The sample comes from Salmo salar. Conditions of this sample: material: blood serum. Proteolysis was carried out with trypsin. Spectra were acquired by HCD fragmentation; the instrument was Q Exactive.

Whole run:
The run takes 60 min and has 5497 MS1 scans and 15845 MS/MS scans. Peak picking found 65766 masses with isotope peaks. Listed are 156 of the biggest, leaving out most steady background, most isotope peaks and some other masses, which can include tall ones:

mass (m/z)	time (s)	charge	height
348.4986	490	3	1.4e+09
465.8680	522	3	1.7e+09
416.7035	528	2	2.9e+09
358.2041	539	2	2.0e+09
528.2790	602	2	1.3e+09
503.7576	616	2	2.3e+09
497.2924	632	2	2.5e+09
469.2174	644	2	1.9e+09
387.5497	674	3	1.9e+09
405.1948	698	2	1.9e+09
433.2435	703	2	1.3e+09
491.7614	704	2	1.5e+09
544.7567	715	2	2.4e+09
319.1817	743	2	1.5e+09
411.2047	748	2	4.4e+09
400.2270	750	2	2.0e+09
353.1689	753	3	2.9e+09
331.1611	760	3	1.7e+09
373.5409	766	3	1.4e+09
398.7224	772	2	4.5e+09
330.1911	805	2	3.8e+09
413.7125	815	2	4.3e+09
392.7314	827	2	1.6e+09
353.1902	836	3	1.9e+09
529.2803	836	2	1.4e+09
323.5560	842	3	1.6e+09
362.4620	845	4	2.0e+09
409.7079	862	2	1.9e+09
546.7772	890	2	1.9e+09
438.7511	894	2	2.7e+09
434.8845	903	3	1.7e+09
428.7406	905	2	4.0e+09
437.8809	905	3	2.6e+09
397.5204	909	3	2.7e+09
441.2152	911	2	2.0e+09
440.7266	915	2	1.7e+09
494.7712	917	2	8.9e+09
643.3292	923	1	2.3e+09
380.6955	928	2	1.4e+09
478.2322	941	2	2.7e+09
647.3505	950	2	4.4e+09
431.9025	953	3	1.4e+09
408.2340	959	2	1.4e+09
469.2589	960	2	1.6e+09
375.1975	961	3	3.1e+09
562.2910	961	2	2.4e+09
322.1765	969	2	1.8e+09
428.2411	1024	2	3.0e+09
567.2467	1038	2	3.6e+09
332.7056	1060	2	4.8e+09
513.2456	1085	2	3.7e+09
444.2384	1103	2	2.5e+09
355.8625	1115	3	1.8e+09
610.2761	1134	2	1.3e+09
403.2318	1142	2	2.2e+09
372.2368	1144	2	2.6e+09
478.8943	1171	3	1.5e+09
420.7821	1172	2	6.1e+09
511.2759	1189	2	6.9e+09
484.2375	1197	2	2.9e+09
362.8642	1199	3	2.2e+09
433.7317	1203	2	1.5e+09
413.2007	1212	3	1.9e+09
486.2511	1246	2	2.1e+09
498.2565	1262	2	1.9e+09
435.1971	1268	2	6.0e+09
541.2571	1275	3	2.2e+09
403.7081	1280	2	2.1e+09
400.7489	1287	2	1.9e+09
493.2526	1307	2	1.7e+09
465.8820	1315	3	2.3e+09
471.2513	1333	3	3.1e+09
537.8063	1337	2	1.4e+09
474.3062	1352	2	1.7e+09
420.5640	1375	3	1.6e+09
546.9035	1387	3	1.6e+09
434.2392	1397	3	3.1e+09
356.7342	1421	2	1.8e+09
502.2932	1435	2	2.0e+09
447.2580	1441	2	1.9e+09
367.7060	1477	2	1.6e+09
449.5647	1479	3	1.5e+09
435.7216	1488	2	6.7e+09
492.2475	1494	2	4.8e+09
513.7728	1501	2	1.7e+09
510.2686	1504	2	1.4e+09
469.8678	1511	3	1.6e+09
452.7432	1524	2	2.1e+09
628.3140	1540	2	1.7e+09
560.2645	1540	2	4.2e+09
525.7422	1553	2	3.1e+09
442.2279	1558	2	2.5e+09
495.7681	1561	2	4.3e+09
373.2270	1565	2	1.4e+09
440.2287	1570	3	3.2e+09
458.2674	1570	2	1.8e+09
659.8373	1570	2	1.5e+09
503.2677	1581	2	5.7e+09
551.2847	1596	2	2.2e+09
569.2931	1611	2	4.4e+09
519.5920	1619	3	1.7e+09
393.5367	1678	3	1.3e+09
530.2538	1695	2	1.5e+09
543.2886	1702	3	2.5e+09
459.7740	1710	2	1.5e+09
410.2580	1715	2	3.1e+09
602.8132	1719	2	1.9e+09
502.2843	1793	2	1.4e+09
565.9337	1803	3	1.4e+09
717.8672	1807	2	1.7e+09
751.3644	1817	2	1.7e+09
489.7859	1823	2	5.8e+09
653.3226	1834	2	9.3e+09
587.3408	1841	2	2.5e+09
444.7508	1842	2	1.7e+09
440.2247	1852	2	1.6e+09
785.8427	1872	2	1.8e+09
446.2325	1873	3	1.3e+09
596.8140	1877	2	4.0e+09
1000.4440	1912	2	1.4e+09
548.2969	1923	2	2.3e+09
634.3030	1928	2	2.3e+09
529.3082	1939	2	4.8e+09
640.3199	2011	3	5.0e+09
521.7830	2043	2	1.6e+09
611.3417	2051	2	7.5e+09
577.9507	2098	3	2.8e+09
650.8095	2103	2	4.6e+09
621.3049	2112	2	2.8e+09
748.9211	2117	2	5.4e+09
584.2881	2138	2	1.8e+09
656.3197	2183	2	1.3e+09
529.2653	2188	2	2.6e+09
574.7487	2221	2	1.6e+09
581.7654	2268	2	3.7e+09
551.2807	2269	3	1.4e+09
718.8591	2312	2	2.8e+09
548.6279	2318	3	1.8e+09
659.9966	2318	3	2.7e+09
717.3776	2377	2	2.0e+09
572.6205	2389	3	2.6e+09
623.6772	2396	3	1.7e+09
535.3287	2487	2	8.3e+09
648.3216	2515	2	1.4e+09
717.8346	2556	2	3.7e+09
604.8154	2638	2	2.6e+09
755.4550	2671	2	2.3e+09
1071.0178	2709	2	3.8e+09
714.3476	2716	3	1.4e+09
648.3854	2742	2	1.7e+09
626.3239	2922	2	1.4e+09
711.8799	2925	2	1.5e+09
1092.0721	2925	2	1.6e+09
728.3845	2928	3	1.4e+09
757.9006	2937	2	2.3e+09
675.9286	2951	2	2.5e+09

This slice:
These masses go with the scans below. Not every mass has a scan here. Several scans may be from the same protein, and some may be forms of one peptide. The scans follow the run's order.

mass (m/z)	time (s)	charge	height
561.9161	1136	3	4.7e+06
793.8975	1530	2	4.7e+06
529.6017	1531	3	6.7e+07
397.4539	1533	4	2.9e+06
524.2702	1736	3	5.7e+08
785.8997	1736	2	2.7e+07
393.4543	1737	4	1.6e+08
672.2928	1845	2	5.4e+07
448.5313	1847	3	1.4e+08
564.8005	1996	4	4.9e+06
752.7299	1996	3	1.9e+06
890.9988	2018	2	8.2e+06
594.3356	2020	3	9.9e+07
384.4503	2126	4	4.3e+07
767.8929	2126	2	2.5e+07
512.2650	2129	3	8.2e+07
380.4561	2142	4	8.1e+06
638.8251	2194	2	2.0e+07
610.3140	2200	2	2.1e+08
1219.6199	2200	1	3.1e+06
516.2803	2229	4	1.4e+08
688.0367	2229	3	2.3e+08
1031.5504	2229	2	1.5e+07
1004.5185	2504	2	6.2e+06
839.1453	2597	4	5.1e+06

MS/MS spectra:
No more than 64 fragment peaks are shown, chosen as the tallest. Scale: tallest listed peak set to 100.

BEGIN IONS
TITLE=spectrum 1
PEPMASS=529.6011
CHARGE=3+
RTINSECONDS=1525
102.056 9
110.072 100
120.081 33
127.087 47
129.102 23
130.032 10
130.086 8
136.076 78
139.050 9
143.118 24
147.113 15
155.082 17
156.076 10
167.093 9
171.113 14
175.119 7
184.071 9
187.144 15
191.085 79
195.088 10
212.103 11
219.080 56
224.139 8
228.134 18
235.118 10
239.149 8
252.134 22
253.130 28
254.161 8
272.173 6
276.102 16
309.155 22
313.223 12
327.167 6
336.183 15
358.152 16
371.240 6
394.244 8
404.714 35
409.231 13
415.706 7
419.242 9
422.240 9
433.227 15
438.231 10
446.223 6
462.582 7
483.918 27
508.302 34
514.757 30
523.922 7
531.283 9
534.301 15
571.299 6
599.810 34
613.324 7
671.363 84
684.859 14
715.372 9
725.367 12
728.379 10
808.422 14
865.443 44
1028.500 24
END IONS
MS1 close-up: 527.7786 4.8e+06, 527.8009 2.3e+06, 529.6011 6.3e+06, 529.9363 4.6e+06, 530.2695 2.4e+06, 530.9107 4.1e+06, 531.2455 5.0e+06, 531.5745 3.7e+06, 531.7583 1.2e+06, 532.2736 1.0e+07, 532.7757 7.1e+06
Assigned peaks:
156.076 y1
253.130 y2
409.231 y3
508.302 y4
671.363 y5
336.183 y5++
808.422 y6
404.714 y6++
865.443 y7
433.227 y7++
1028.500 y8
514.757 y8++
571.299 y9++
599.810 y10++
684.859 y12++
219.080 b2
276.102 b3
235.118 y2-H2O
155.082 b2-CH4SO
212.103 b3-CH4SO
191.085 a2
523.922 parent-NH3+++
143.118 internal GL-CO
167.093 internal GH-CO
171.113 internal GL
195.088 internal GH
228.134 internal GLG
254.161 internal RP
358.152 internal YGH
419.242 internal YVR
110.072 H immonium
136.076 Y immonium
Proposed peptide: M[Oxidation]AGLGLYGHYVRPH, 99%

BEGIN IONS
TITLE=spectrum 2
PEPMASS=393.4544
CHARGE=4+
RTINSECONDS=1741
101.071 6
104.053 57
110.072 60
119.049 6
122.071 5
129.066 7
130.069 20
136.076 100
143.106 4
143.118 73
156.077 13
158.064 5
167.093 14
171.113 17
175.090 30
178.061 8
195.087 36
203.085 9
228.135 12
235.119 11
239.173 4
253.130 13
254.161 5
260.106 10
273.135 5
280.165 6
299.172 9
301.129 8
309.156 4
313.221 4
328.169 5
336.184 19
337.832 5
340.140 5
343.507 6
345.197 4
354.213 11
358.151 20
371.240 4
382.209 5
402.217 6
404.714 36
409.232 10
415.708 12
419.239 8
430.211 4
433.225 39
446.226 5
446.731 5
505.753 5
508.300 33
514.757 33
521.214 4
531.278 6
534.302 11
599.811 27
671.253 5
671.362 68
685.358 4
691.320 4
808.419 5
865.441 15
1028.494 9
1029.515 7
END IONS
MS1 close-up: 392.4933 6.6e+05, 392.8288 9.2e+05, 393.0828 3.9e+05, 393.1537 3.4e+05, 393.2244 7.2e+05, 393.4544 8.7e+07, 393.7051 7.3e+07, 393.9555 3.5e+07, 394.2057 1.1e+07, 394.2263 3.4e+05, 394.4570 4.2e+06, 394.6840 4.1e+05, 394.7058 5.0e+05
Against scan 1, this peptide measures about 15.99 Da lighter. Shared peaks include scan 1's y5, y5++, y6, y6++, y7, y7++, y8++ and y10++. Shifted by that mass: scan 1's b2 to 203.085, b3 to 260.106.
Assigned peaks:
156.077 y1
253.130 y2
409.232 y3
508.300 y4
671.362 y5
336.184 y5++
808.419 y6
404.714 y6++
865.441 y7
433.225 y7++
514.757 y8++
343.507 y8+++
599.811 y10++
203.085 b2
260.106 b3
430.211 b5
235.119 y2-H2O
175.090 a2
402.217 a5
101.071 internal AG-CO
129.066 internal AG
143.118 internal GL-CO
167.093 internal GH-CO
171.113 internal GL
195.087 internal GH
228.135 internal GLG
254.161 internal RP
273.135 internal HY-CO
299.172 internal AGLG
301.129 internal HY
358.151 internal YGH
419.239 internal YVR
521.214 internal YGHY
104.053 M immonium
110.072 H immonium
136.076 Y immonium
Proposed peptide: MAGLGLYGHYVRPH, 99%

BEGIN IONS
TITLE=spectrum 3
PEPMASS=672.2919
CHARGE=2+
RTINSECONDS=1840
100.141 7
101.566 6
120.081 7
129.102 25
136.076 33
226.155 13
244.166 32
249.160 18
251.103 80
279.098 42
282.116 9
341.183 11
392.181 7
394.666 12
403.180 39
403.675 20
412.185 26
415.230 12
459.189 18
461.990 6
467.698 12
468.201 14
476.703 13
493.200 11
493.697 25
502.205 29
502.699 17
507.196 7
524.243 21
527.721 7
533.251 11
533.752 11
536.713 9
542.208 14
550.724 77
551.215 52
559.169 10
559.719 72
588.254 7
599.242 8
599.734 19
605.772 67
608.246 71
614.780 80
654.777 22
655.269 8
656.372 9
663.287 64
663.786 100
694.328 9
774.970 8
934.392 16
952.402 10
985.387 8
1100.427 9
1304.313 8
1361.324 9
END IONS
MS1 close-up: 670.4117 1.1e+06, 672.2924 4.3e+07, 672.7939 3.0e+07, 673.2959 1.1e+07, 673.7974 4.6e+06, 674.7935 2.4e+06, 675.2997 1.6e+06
Assigned peaks:
244.166 y2
415.230 y4
656.372 y6
952.402 y8
476.703 y8++
533.251 y9++
614.780 y10++
279.098 b2
392.181 b3
559.169 b4
1100.427 b9
129.102 y1-H2O
226.155 y2-H2O
341.183 y3-NH3
934.392 y8-H2O
467.698 y8-H2O++
524.243 y9-H2O++
605.772 y10-H2O++
251.103 a2
663.287 parent-H2O++
663.786 parent-NH3++
136.076 Y immonium
468.201 y8-H2O++ isotope
533.752 y9++ isotope
Proposed peptide: DYIEELQGNPK, carrying a calcium ion in place of two protons (+37.947 Da) at an undetermined site, 90%

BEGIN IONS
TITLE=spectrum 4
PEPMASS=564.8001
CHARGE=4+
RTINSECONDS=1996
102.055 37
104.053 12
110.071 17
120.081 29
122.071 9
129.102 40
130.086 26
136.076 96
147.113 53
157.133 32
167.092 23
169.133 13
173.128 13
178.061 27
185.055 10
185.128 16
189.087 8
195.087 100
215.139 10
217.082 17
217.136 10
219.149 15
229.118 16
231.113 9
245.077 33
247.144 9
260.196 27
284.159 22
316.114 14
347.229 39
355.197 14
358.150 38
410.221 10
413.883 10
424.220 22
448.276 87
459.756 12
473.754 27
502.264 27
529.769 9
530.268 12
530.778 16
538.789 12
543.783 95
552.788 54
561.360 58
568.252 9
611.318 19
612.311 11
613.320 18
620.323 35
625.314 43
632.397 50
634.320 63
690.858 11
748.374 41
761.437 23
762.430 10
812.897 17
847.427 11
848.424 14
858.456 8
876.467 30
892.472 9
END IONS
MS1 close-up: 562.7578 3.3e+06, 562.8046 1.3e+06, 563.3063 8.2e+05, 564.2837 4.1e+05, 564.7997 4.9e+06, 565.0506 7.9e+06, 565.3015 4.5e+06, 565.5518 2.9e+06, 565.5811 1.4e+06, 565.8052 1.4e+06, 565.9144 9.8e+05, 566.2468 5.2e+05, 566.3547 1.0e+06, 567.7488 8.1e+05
Assigned peaks:
147.113 y1
260.196 y2
347.229 y3
448.276 y4
561.360 y5
632.397 y6
761.437 y7
876.467 y8
195.087 b2
358.150 b3
613.320 b5
847.427 b7
424.220 b7++
473.754 b8++
502.264 b9++
552.788 b10++
634.320 b11++
690.858 b12++
748.374 b13++
812.897 b14++
129.102 y1-H2O
130.086 y1-NH3
858.456 y8-H2O
543.783 b10-H2O++
625.314 b11-H2O++
167.092 a2
157.133 internal AI-CO
185.128 internal AI
189.087 internal TS
215.139 internal IT
217.082 internal DE-CO
229.118 internal LD
245.077 internal DE
316.114 internal DEA
102.055 E immonium
110.071 H immonium
136.076 Y immonium
Proposed peptide: GHYVRPHVGTYLDEAITSIK, 99%

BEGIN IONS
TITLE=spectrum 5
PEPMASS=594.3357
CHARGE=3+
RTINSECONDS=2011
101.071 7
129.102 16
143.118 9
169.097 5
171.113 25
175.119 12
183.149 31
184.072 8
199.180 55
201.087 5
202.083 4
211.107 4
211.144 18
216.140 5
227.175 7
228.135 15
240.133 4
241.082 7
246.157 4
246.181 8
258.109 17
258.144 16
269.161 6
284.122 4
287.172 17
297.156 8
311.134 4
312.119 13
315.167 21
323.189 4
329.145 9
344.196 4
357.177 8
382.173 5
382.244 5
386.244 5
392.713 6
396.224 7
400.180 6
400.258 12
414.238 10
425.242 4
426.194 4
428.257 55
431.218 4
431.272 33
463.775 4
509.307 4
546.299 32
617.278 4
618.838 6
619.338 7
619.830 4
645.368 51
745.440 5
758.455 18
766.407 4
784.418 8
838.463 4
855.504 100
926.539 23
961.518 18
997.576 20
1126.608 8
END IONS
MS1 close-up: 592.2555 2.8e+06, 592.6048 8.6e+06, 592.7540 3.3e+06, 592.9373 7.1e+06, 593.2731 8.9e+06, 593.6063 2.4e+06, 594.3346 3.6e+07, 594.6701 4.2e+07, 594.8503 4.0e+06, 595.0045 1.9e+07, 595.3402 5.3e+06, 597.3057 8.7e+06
Assigned peaks:
175.119 y1
246.157 y2
431.272 y3
216.140 y3++
546.299 y4
645.368 y5
323.189 y5++
758.455 y6
855.504 y7
926.539 y8
463.775 y8++
997.576 y9
1126.608 y10
171.113 b2
258.144 b3
315.167 b4
784.418 b8
618.838 y11-H2O++
619.338 y11-NH3++
240.133 b3-H2O
297.156 b4-H2O
509.307 b6-H2O
766.407 b8-H2O
143.118 a2
287.172 a4
169.097 internal AP
183.149 internal PL-CO
184.072 internal GSG-H2O
201.087 internal EA
202.083 internal GSG
211.144 internal PL
228.135 internal VQ
258.109 internal QE
311.134 internal QEA-H2O
329.145 internal QEA
357.177 internal VQE
400.180 internal QEAA
425.242 internal PLVD
101.071 Q immonium
Proposed peptide: IGSGLVQEAAPLVDK[Carbamidomethyl]AR, 85%; IGSGVLQEAAPLVDK[Carbamidomethyl]AR, 5%

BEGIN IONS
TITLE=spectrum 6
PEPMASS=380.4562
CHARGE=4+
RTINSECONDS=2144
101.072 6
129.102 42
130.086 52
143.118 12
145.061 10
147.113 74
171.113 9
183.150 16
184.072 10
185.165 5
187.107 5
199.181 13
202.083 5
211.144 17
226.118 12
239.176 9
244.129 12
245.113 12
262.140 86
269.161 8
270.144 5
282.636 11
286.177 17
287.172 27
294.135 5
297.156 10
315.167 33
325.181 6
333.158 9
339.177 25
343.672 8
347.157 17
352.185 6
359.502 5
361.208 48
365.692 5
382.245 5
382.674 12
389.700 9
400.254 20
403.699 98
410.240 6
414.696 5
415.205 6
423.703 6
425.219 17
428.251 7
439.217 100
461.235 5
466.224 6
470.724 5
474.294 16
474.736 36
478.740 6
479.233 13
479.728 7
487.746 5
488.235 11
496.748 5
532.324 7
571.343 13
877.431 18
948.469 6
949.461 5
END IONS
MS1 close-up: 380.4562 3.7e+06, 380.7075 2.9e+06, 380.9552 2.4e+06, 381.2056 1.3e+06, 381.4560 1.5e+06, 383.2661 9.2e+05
Assigned peaks:
147.113 y1
262.140 y2
361.208 y3
474.294 y4
571.343 y5
286.177 y5++
171.113 b2
315.167 b4
428.251 b5
877.431 b9
948.469 b10
129.102 y1-H2O
130.086 y1-NH3
244.129 y2-H2O
245.113 y2-NH3
487.746 y9-H2O++
297.156 b4-H2O
410.240 b5-H2O
143.118 a2
287.172 a4
400.254 a5
145.061 internal GS
183.150 internal PL-CO
184.072 internal GSG-H2O
202.083 internal GSG
211.144 internal PL
101.072 Q immonium
Proposed peptide: IGSGLVQEAAPLVDK with a sodium ion in place of a proton (+21.982 Da); the site is not settled, 90%

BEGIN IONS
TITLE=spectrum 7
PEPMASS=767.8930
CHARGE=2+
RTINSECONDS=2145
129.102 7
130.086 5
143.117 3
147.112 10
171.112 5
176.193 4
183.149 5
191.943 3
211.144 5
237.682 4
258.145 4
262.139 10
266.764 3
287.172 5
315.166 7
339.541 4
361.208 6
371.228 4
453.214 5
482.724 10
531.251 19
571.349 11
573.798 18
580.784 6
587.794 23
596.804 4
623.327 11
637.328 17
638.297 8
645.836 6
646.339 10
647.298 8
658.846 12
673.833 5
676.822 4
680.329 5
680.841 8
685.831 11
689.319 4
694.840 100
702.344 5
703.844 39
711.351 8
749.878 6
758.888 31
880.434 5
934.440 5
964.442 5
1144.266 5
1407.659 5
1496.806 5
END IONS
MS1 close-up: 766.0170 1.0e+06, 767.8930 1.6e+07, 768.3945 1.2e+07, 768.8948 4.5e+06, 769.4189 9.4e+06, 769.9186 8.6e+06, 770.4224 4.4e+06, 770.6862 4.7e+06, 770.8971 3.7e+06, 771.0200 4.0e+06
Relative to scan 6, this peptide measures about 15.98 Da heavier. Recurring here: scan 6's b2, b4, y1, y2, y3 and y5. Shifted by that mass: that scan's b10 to 964.442.
Assigned peaks:
147.112 y1
262.139 y2
361.208 y3
571.349 y5
880.434 y8
711.351 y14++
171.112 b2
258.145 b3
315.166 b4
964.442 b10
129.102 y1-H2O
130.086 y1-NH3
673.833 y13-H2O++
702.344 y14-H2O++
143.117 a2
287.172 a4
758.888 parent-H2O++
Proposed peptide: IGSGLVQEAAPLVDK and a potassium ion in place of a proton (+37.956 Da), position not fixed by the fragments, 90%

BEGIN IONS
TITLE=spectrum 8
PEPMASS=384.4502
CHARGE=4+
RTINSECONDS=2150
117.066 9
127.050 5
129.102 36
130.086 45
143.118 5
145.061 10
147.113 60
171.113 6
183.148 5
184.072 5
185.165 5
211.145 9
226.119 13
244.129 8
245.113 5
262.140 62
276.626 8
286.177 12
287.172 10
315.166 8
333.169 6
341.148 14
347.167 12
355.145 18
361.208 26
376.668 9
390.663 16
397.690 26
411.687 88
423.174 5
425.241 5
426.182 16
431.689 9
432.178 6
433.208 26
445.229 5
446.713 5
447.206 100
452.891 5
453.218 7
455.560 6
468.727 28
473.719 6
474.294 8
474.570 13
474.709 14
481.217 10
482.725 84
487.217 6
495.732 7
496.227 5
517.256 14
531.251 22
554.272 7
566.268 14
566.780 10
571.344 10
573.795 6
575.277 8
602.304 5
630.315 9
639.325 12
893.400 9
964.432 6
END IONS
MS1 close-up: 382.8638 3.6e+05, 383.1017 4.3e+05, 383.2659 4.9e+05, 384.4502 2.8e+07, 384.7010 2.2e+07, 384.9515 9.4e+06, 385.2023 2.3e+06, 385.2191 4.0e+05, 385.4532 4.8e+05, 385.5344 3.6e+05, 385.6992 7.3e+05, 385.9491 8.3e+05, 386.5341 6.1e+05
The same neutral mass as scan 7, at another charge and at about the same time. A modification may sit on another residue here, which would move the fragments between the two sites. Recurring here: scan 7's b2, b4, b10, y1, y2, y3 and y5.
Assigned peaks:
147.113 y1
262.140 y2
361.208 y3
474.294 y4
571.344 y5
286.177 y5++
554.272 y10++
639.325 y12++
171.113 b2
315.166 b4
893.400 b9
964.432 b10
129.102 y1-H2O
130.086 y1-NH3
244.129 y2-H2O
245.113 y2-NH3
495.732 y9-H2O++
496.227 y9-NH3++
602.304 y11-NH3++
630.315 y12-H2O++
143.118 a2
287.172 a4
425.241 internal PLVD
Proposed peptide: IGSGLVQEAAPLVDK + a calcium ion in place of two protons (+37.947 Da) (site open), 90%

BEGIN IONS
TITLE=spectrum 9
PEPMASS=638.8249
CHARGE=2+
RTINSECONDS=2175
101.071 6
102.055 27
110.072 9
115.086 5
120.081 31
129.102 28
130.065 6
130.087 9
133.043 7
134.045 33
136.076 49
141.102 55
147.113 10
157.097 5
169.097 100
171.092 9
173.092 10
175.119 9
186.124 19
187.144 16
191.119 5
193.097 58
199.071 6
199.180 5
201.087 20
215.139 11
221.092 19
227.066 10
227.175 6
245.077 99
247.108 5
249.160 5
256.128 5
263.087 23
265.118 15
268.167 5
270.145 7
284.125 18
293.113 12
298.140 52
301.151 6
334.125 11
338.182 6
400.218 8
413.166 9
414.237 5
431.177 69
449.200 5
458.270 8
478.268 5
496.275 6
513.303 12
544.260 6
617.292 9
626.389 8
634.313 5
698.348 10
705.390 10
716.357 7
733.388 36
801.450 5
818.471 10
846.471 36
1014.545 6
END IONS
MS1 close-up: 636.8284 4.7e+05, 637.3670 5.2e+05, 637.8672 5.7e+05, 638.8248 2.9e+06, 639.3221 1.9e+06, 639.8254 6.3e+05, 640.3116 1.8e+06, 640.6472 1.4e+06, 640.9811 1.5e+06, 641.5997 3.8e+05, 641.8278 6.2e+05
Assigned peaks:
134.045 y1
263.087 y2
334.125 y3
431.177 y4
544.260 y5
221.092 b2
449.200 b4
634.313 b5
733.388 b6
846.471 b7
245.077 y2-H2O
413.166 y4-H2O
617.292 b5-NH3
716.357 b6-NH3
193.097 a2
705.390 a6
818.471 a7
141.102 internal PA-CO
169.097 internal PA
173.092 internal AE-CO
201.087 internal AE
298.140 internal PAE
301.151 internal DK[Carbamidomethyl]
400.218 internal DK[Carbamidomethyl]V
414.237 internal LDK[Carbamidomethyl]
513.303 internal LDK[Carbamidomethyl]V
102.055 E immonium
136.076 Y immonium
Proposed peptide: GYLDK[Carbamidomethyl]VLPAED, 75%

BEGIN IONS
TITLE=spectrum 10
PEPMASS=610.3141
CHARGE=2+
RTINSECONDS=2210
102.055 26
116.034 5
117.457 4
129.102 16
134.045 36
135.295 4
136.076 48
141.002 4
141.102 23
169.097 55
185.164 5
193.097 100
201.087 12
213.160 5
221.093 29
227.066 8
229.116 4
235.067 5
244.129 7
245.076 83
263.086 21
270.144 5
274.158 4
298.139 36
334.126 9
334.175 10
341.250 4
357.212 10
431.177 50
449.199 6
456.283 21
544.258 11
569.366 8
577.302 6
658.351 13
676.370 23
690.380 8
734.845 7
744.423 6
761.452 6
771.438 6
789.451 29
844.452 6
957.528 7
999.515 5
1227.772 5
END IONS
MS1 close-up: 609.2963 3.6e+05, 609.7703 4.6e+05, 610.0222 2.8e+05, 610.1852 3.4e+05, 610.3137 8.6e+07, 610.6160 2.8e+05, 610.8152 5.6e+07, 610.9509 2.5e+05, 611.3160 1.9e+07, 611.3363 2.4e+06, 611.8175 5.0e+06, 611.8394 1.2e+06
Assigned peaks:
134.045 y1
263.086 y2
334.126 y3
431.177 y4
544.258 y5
771.438 y7
221.093 b2
334.175 b3
449.199 b4
577.302 b5
676.370 b6
789.451 b7
957.528 b9
116.034 y1-H2O
245.076 y2-H2O
658.351 b6-H2O
193.097 a2
761.452 a7
141.102 internal PA-CO
169.097 internal PA
185.164 internal VL-CO
201.087 internal AE
213.160 internal VL
229.116 internal LD
244.129 internal DK
298.139 internal PAE
357.212 internal LDK
456.283 internal LDKV
102.055 E immonium
136.076 Y immonium
Proposed peptide: GYLDKVLPAED, 99%

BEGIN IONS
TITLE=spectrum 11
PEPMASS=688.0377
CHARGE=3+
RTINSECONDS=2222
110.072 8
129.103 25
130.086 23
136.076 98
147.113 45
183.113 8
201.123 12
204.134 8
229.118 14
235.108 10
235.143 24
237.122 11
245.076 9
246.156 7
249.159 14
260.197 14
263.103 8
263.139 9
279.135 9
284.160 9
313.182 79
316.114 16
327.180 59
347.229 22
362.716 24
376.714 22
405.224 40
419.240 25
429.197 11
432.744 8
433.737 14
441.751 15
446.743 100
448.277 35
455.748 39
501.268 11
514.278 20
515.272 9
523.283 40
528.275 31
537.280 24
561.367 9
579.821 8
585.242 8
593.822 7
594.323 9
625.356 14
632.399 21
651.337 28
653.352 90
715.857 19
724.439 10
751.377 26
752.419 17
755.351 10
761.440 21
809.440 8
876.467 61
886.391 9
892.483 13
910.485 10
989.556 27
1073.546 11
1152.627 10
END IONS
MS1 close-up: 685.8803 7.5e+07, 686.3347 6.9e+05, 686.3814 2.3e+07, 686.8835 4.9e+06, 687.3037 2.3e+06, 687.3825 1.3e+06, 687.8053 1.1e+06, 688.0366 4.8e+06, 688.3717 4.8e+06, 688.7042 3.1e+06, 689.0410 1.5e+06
Compared with scan 4, this peptide measures about 194.08 Da lighter. The peaks in common include that scan's y1, y2, y3, y4, y5, y6, y7 and y8. Moved by the same mass, divided by the ion's charge: that scan's b5 to 419.240 (b3 here), b7 to 653.352 (b5 here), b7++ to 327.180 (b5++ here), b8++ to 376.714 (b6++ here), b9++ to 405.224 (b7++ here).
Assigned peaks:
147.113 y1
260.197 y2
347.229 y3
448.277 y4
561.367 y5
632.399 y6
761.440 y7
876.467 y8
989.556 y9
263.139 b2
419.240 b3
653.352 b5
327.180 b5++
752.419 b6
376.714 b6++
809.440 b7
405.224 b7++
910.485 b8
455.748 b8++
1073.546 b9
537.280 b9++
593.822 b10++
651.337 b11++
715.857 b12++
751.377 b13++
129.103 y1-H2O
130.086 y1-NH3
892.483 b8-H2O
446.743 b8-H2O++
528.275 b9-H2O++
235.143 a2
625.356 a5
183.113 internal SI-H2O
201.123 internal SI
229.118 internal LD
245.076 internal DE
316.114 internal DEA
429.197 internal LDEA
110.072 H immonium
136.076 Y immonium
594.323 b10++ isotope
Proposed peptide: YVRPHVGTYLDEAITSIK, 99%

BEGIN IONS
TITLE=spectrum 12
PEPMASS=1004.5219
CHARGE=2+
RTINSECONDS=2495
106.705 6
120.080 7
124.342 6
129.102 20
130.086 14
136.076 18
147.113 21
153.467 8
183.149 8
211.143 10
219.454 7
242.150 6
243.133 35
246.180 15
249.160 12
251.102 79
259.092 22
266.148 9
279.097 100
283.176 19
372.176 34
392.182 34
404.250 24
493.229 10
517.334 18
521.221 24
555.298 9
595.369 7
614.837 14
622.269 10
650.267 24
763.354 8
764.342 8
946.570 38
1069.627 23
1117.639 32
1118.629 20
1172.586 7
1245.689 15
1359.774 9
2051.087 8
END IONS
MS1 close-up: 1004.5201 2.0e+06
Assigned peaks:
147.113 y1
246.180 y2
404.250 y4
517.334 y5
946.570 y8
1117.639 y10
1245.689 y11
279.097 b2
392.182 b3
521.221 b4
650.267 b5
763.354 b6
129.102 y1-H2O
130.086 y1-NH3
614.837 y11-NH3++
251.102 a2
493.229 a4
622.269 a5
242.150 internal LQ
243.133 internal IE
259.092 internal EE
283.176 internal PK[Carbamidomethyl]
372.176 internal IEE
120.080 F immonium
136.076 Y immonium
Proposed peptide: DYIEELQGNPK[Carbamidomethyl]FLSAVK, 70%

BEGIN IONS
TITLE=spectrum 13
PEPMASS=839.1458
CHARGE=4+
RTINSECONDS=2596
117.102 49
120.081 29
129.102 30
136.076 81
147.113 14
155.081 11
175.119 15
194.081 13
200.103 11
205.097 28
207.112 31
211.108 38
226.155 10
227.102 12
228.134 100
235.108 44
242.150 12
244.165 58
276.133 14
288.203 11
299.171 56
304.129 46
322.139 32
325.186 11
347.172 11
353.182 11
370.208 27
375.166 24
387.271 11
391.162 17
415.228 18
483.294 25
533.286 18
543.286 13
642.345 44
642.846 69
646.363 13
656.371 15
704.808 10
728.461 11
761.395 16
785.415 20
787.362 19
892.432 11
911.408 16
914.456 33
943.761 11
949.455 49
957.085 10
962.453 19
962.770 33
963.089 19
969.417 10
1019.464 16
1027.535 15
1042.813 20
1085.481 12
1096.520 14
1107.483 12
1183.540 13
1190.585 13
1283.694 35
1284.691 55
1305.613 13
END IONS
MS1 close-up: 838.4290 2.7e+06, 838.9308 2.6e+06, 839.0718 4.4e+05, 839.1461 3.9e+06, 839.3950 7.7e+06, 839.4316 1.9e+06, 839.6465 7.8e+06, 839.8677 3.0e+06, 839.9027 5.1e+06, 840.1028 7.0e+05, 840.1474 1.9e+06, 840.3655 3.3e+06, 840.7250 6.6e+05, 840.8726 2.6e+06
Assigned peaks:
147.113 y1
244.165 y2
415.228 y4
543.286 y5
656.371 y6
785.415 y7
914.456 y8
1027.535 y9
1305.613 y11
1085.481 y20++
1042.813 y30+++
228.134 b2
299.171 b3
370.208 b4
129.102 y1-H2O
226.155 y2-H2O
211.108 b2-NH3
353.182 b4-NH3
242.150 internal AAV
325.186 internal AVGP
136.076 Y immonium
Proposed peptide: VQAAVGPMTESLGEGQGQAAKDYIEELQGNPK + a calcium ion in place of two protons (+37.947 Da) (site open), 40%

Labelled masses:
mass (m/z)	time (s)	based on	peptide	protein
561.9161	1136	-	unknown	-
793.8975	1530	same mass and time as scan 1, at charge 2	M[Oxidation]AGLGLYGHYVRPH	Apolipoprotein A-II (A0A1S3RYP1)
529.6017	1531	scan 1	M[Oxidation]AGLGLYGHYVRPH	Apolipoprotein A-II (A0A1S3RYP1)
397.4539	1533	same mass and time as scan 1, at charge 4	M[Oxidation]AGLGLYGHYVRPH	Apolipoprotein A-II (A0A1S3RYP1)
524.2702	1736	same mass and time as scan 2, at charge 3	MAGLGLYGHYVRPH	Apolipoprotein A-II (A0A1S3RYP1)
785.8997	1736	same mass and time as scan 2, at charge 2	MAGLGLYGHYVRPH	Apolipoprotein A-II (A0A1S3RYP1)
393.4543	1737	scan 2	MAGLGLYGHYVRPH	Apolipoprotein A-II (A0A1S3RYP1)
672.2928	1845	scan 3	DYIEELQGNPK and a calcium ion in place of two protons (+37.947 Da), position not fixed by the fragments	Apolipoprotein A-II (A0A1S3RYP1)
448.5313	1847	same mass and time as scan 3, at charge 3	DYIEELQGNPK with a calcium ion in place of two protons (+37.947 Da) (unlocalised)	Apolipoprotein A-II (A0A1S3RYP1)
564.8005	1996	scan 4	GHYVRPHVGTYLDEAITSIK	Apolipoprotein A-II (A0A1S3RYP1)
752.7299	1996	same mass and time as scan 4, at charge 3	GHYVRPHVGTYLDEAITSIK	Apolipoprotein A-II (A0A1S3RYP1)
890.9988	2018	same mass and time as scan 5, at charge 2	IGSGLVQEAAPLVDK[Carbamidomethyl]AR	Apolipoprotein A-II (A0A1S3RYP1)
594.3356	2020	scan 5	IGSGLVQEAAPLVDK[Carbamidomethyl]AR	Apolipoprotein A-II (A0A1S3RYP1)
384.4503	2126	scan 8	IGSGLVQEAAPLVDK with a calcium ion in place of two protons (+37.947 Da) (unlocalised)	Apolipoprotein A-II (A0A1S3RYP1)
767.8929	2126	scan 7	IGSGLVQEAAPLVDK with a potassium ion in place of a proton (+37.956 Da); the site is not settled	Apolipoprotein A-II (A0A1S3RYP1)
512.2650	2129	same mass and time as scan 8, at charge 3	IGSGLVQEAAPLVDK plus a calcium ion in place of two protons (+37.947 Da), site not determined	Apolipoprotein A-II (A0A1S3RYP1)
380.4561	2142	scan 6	IGSGLVQEAAPLVDK and a sodium ion in place of a proton (+21.982 Da), position not fixed by the fragments	Apolipoprotein A-II (A0A1S3RYP1)
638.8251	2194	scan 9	GYLDK[Carbamidomethyl]VLPAED (uncertain)	Apolipoprotein A-II (A0A1S3RYP1), if the peptide is right
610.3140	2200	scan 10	GYLDKVLPAED	Apolipoprotein A-II (A0A1S3RYP1)
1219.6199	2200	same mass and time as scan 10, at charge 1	GYLDKVLPAED	Apolipoprotein A-II (A0A1S3RYP1)
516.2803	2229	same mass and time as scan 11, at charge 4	YVRPHVGTYLDEAITSIK	Apolipoprotein A-II (A0A1S3RYP1)
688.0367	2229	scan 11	YVRPHVGTYLDEAITSIK	Apolipoprotein A-II (A0A1S3RYP1)
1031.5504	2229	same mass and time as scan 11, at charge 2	YVRPHVGTYLDEAITSIK	Apolipoprotein A-II (A0A1S3RYP1)
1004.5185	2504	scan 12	DYIEELQGNPK[Carbamidomethyl]FLSAVK (uncertain)	Apolipoprotein A-II (A0A1S3RYP1), if the peptide is right
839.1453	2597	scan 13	VQAAVGPMTESLGEGQGQAAKDYIEELQGNPK and a calcium ion in place of two protons (+37.947 Da), position not fixed by the fragments (only a guess)	Apolipoprotein A-II (A0A1S3RYP1) (or a close relative), if the peptide is right

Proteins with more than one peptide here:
- Scans 1, 2, 3, 4, 5, 6, 7, 8, 10 and 11: 7 peptides of Apolipoprotein A-II (LOC106605687, A0A1S3RYP1). These scans cover residues 114-124 and 131-185 of its 185 residues. Scans 9, 12 and 13 may belong here too.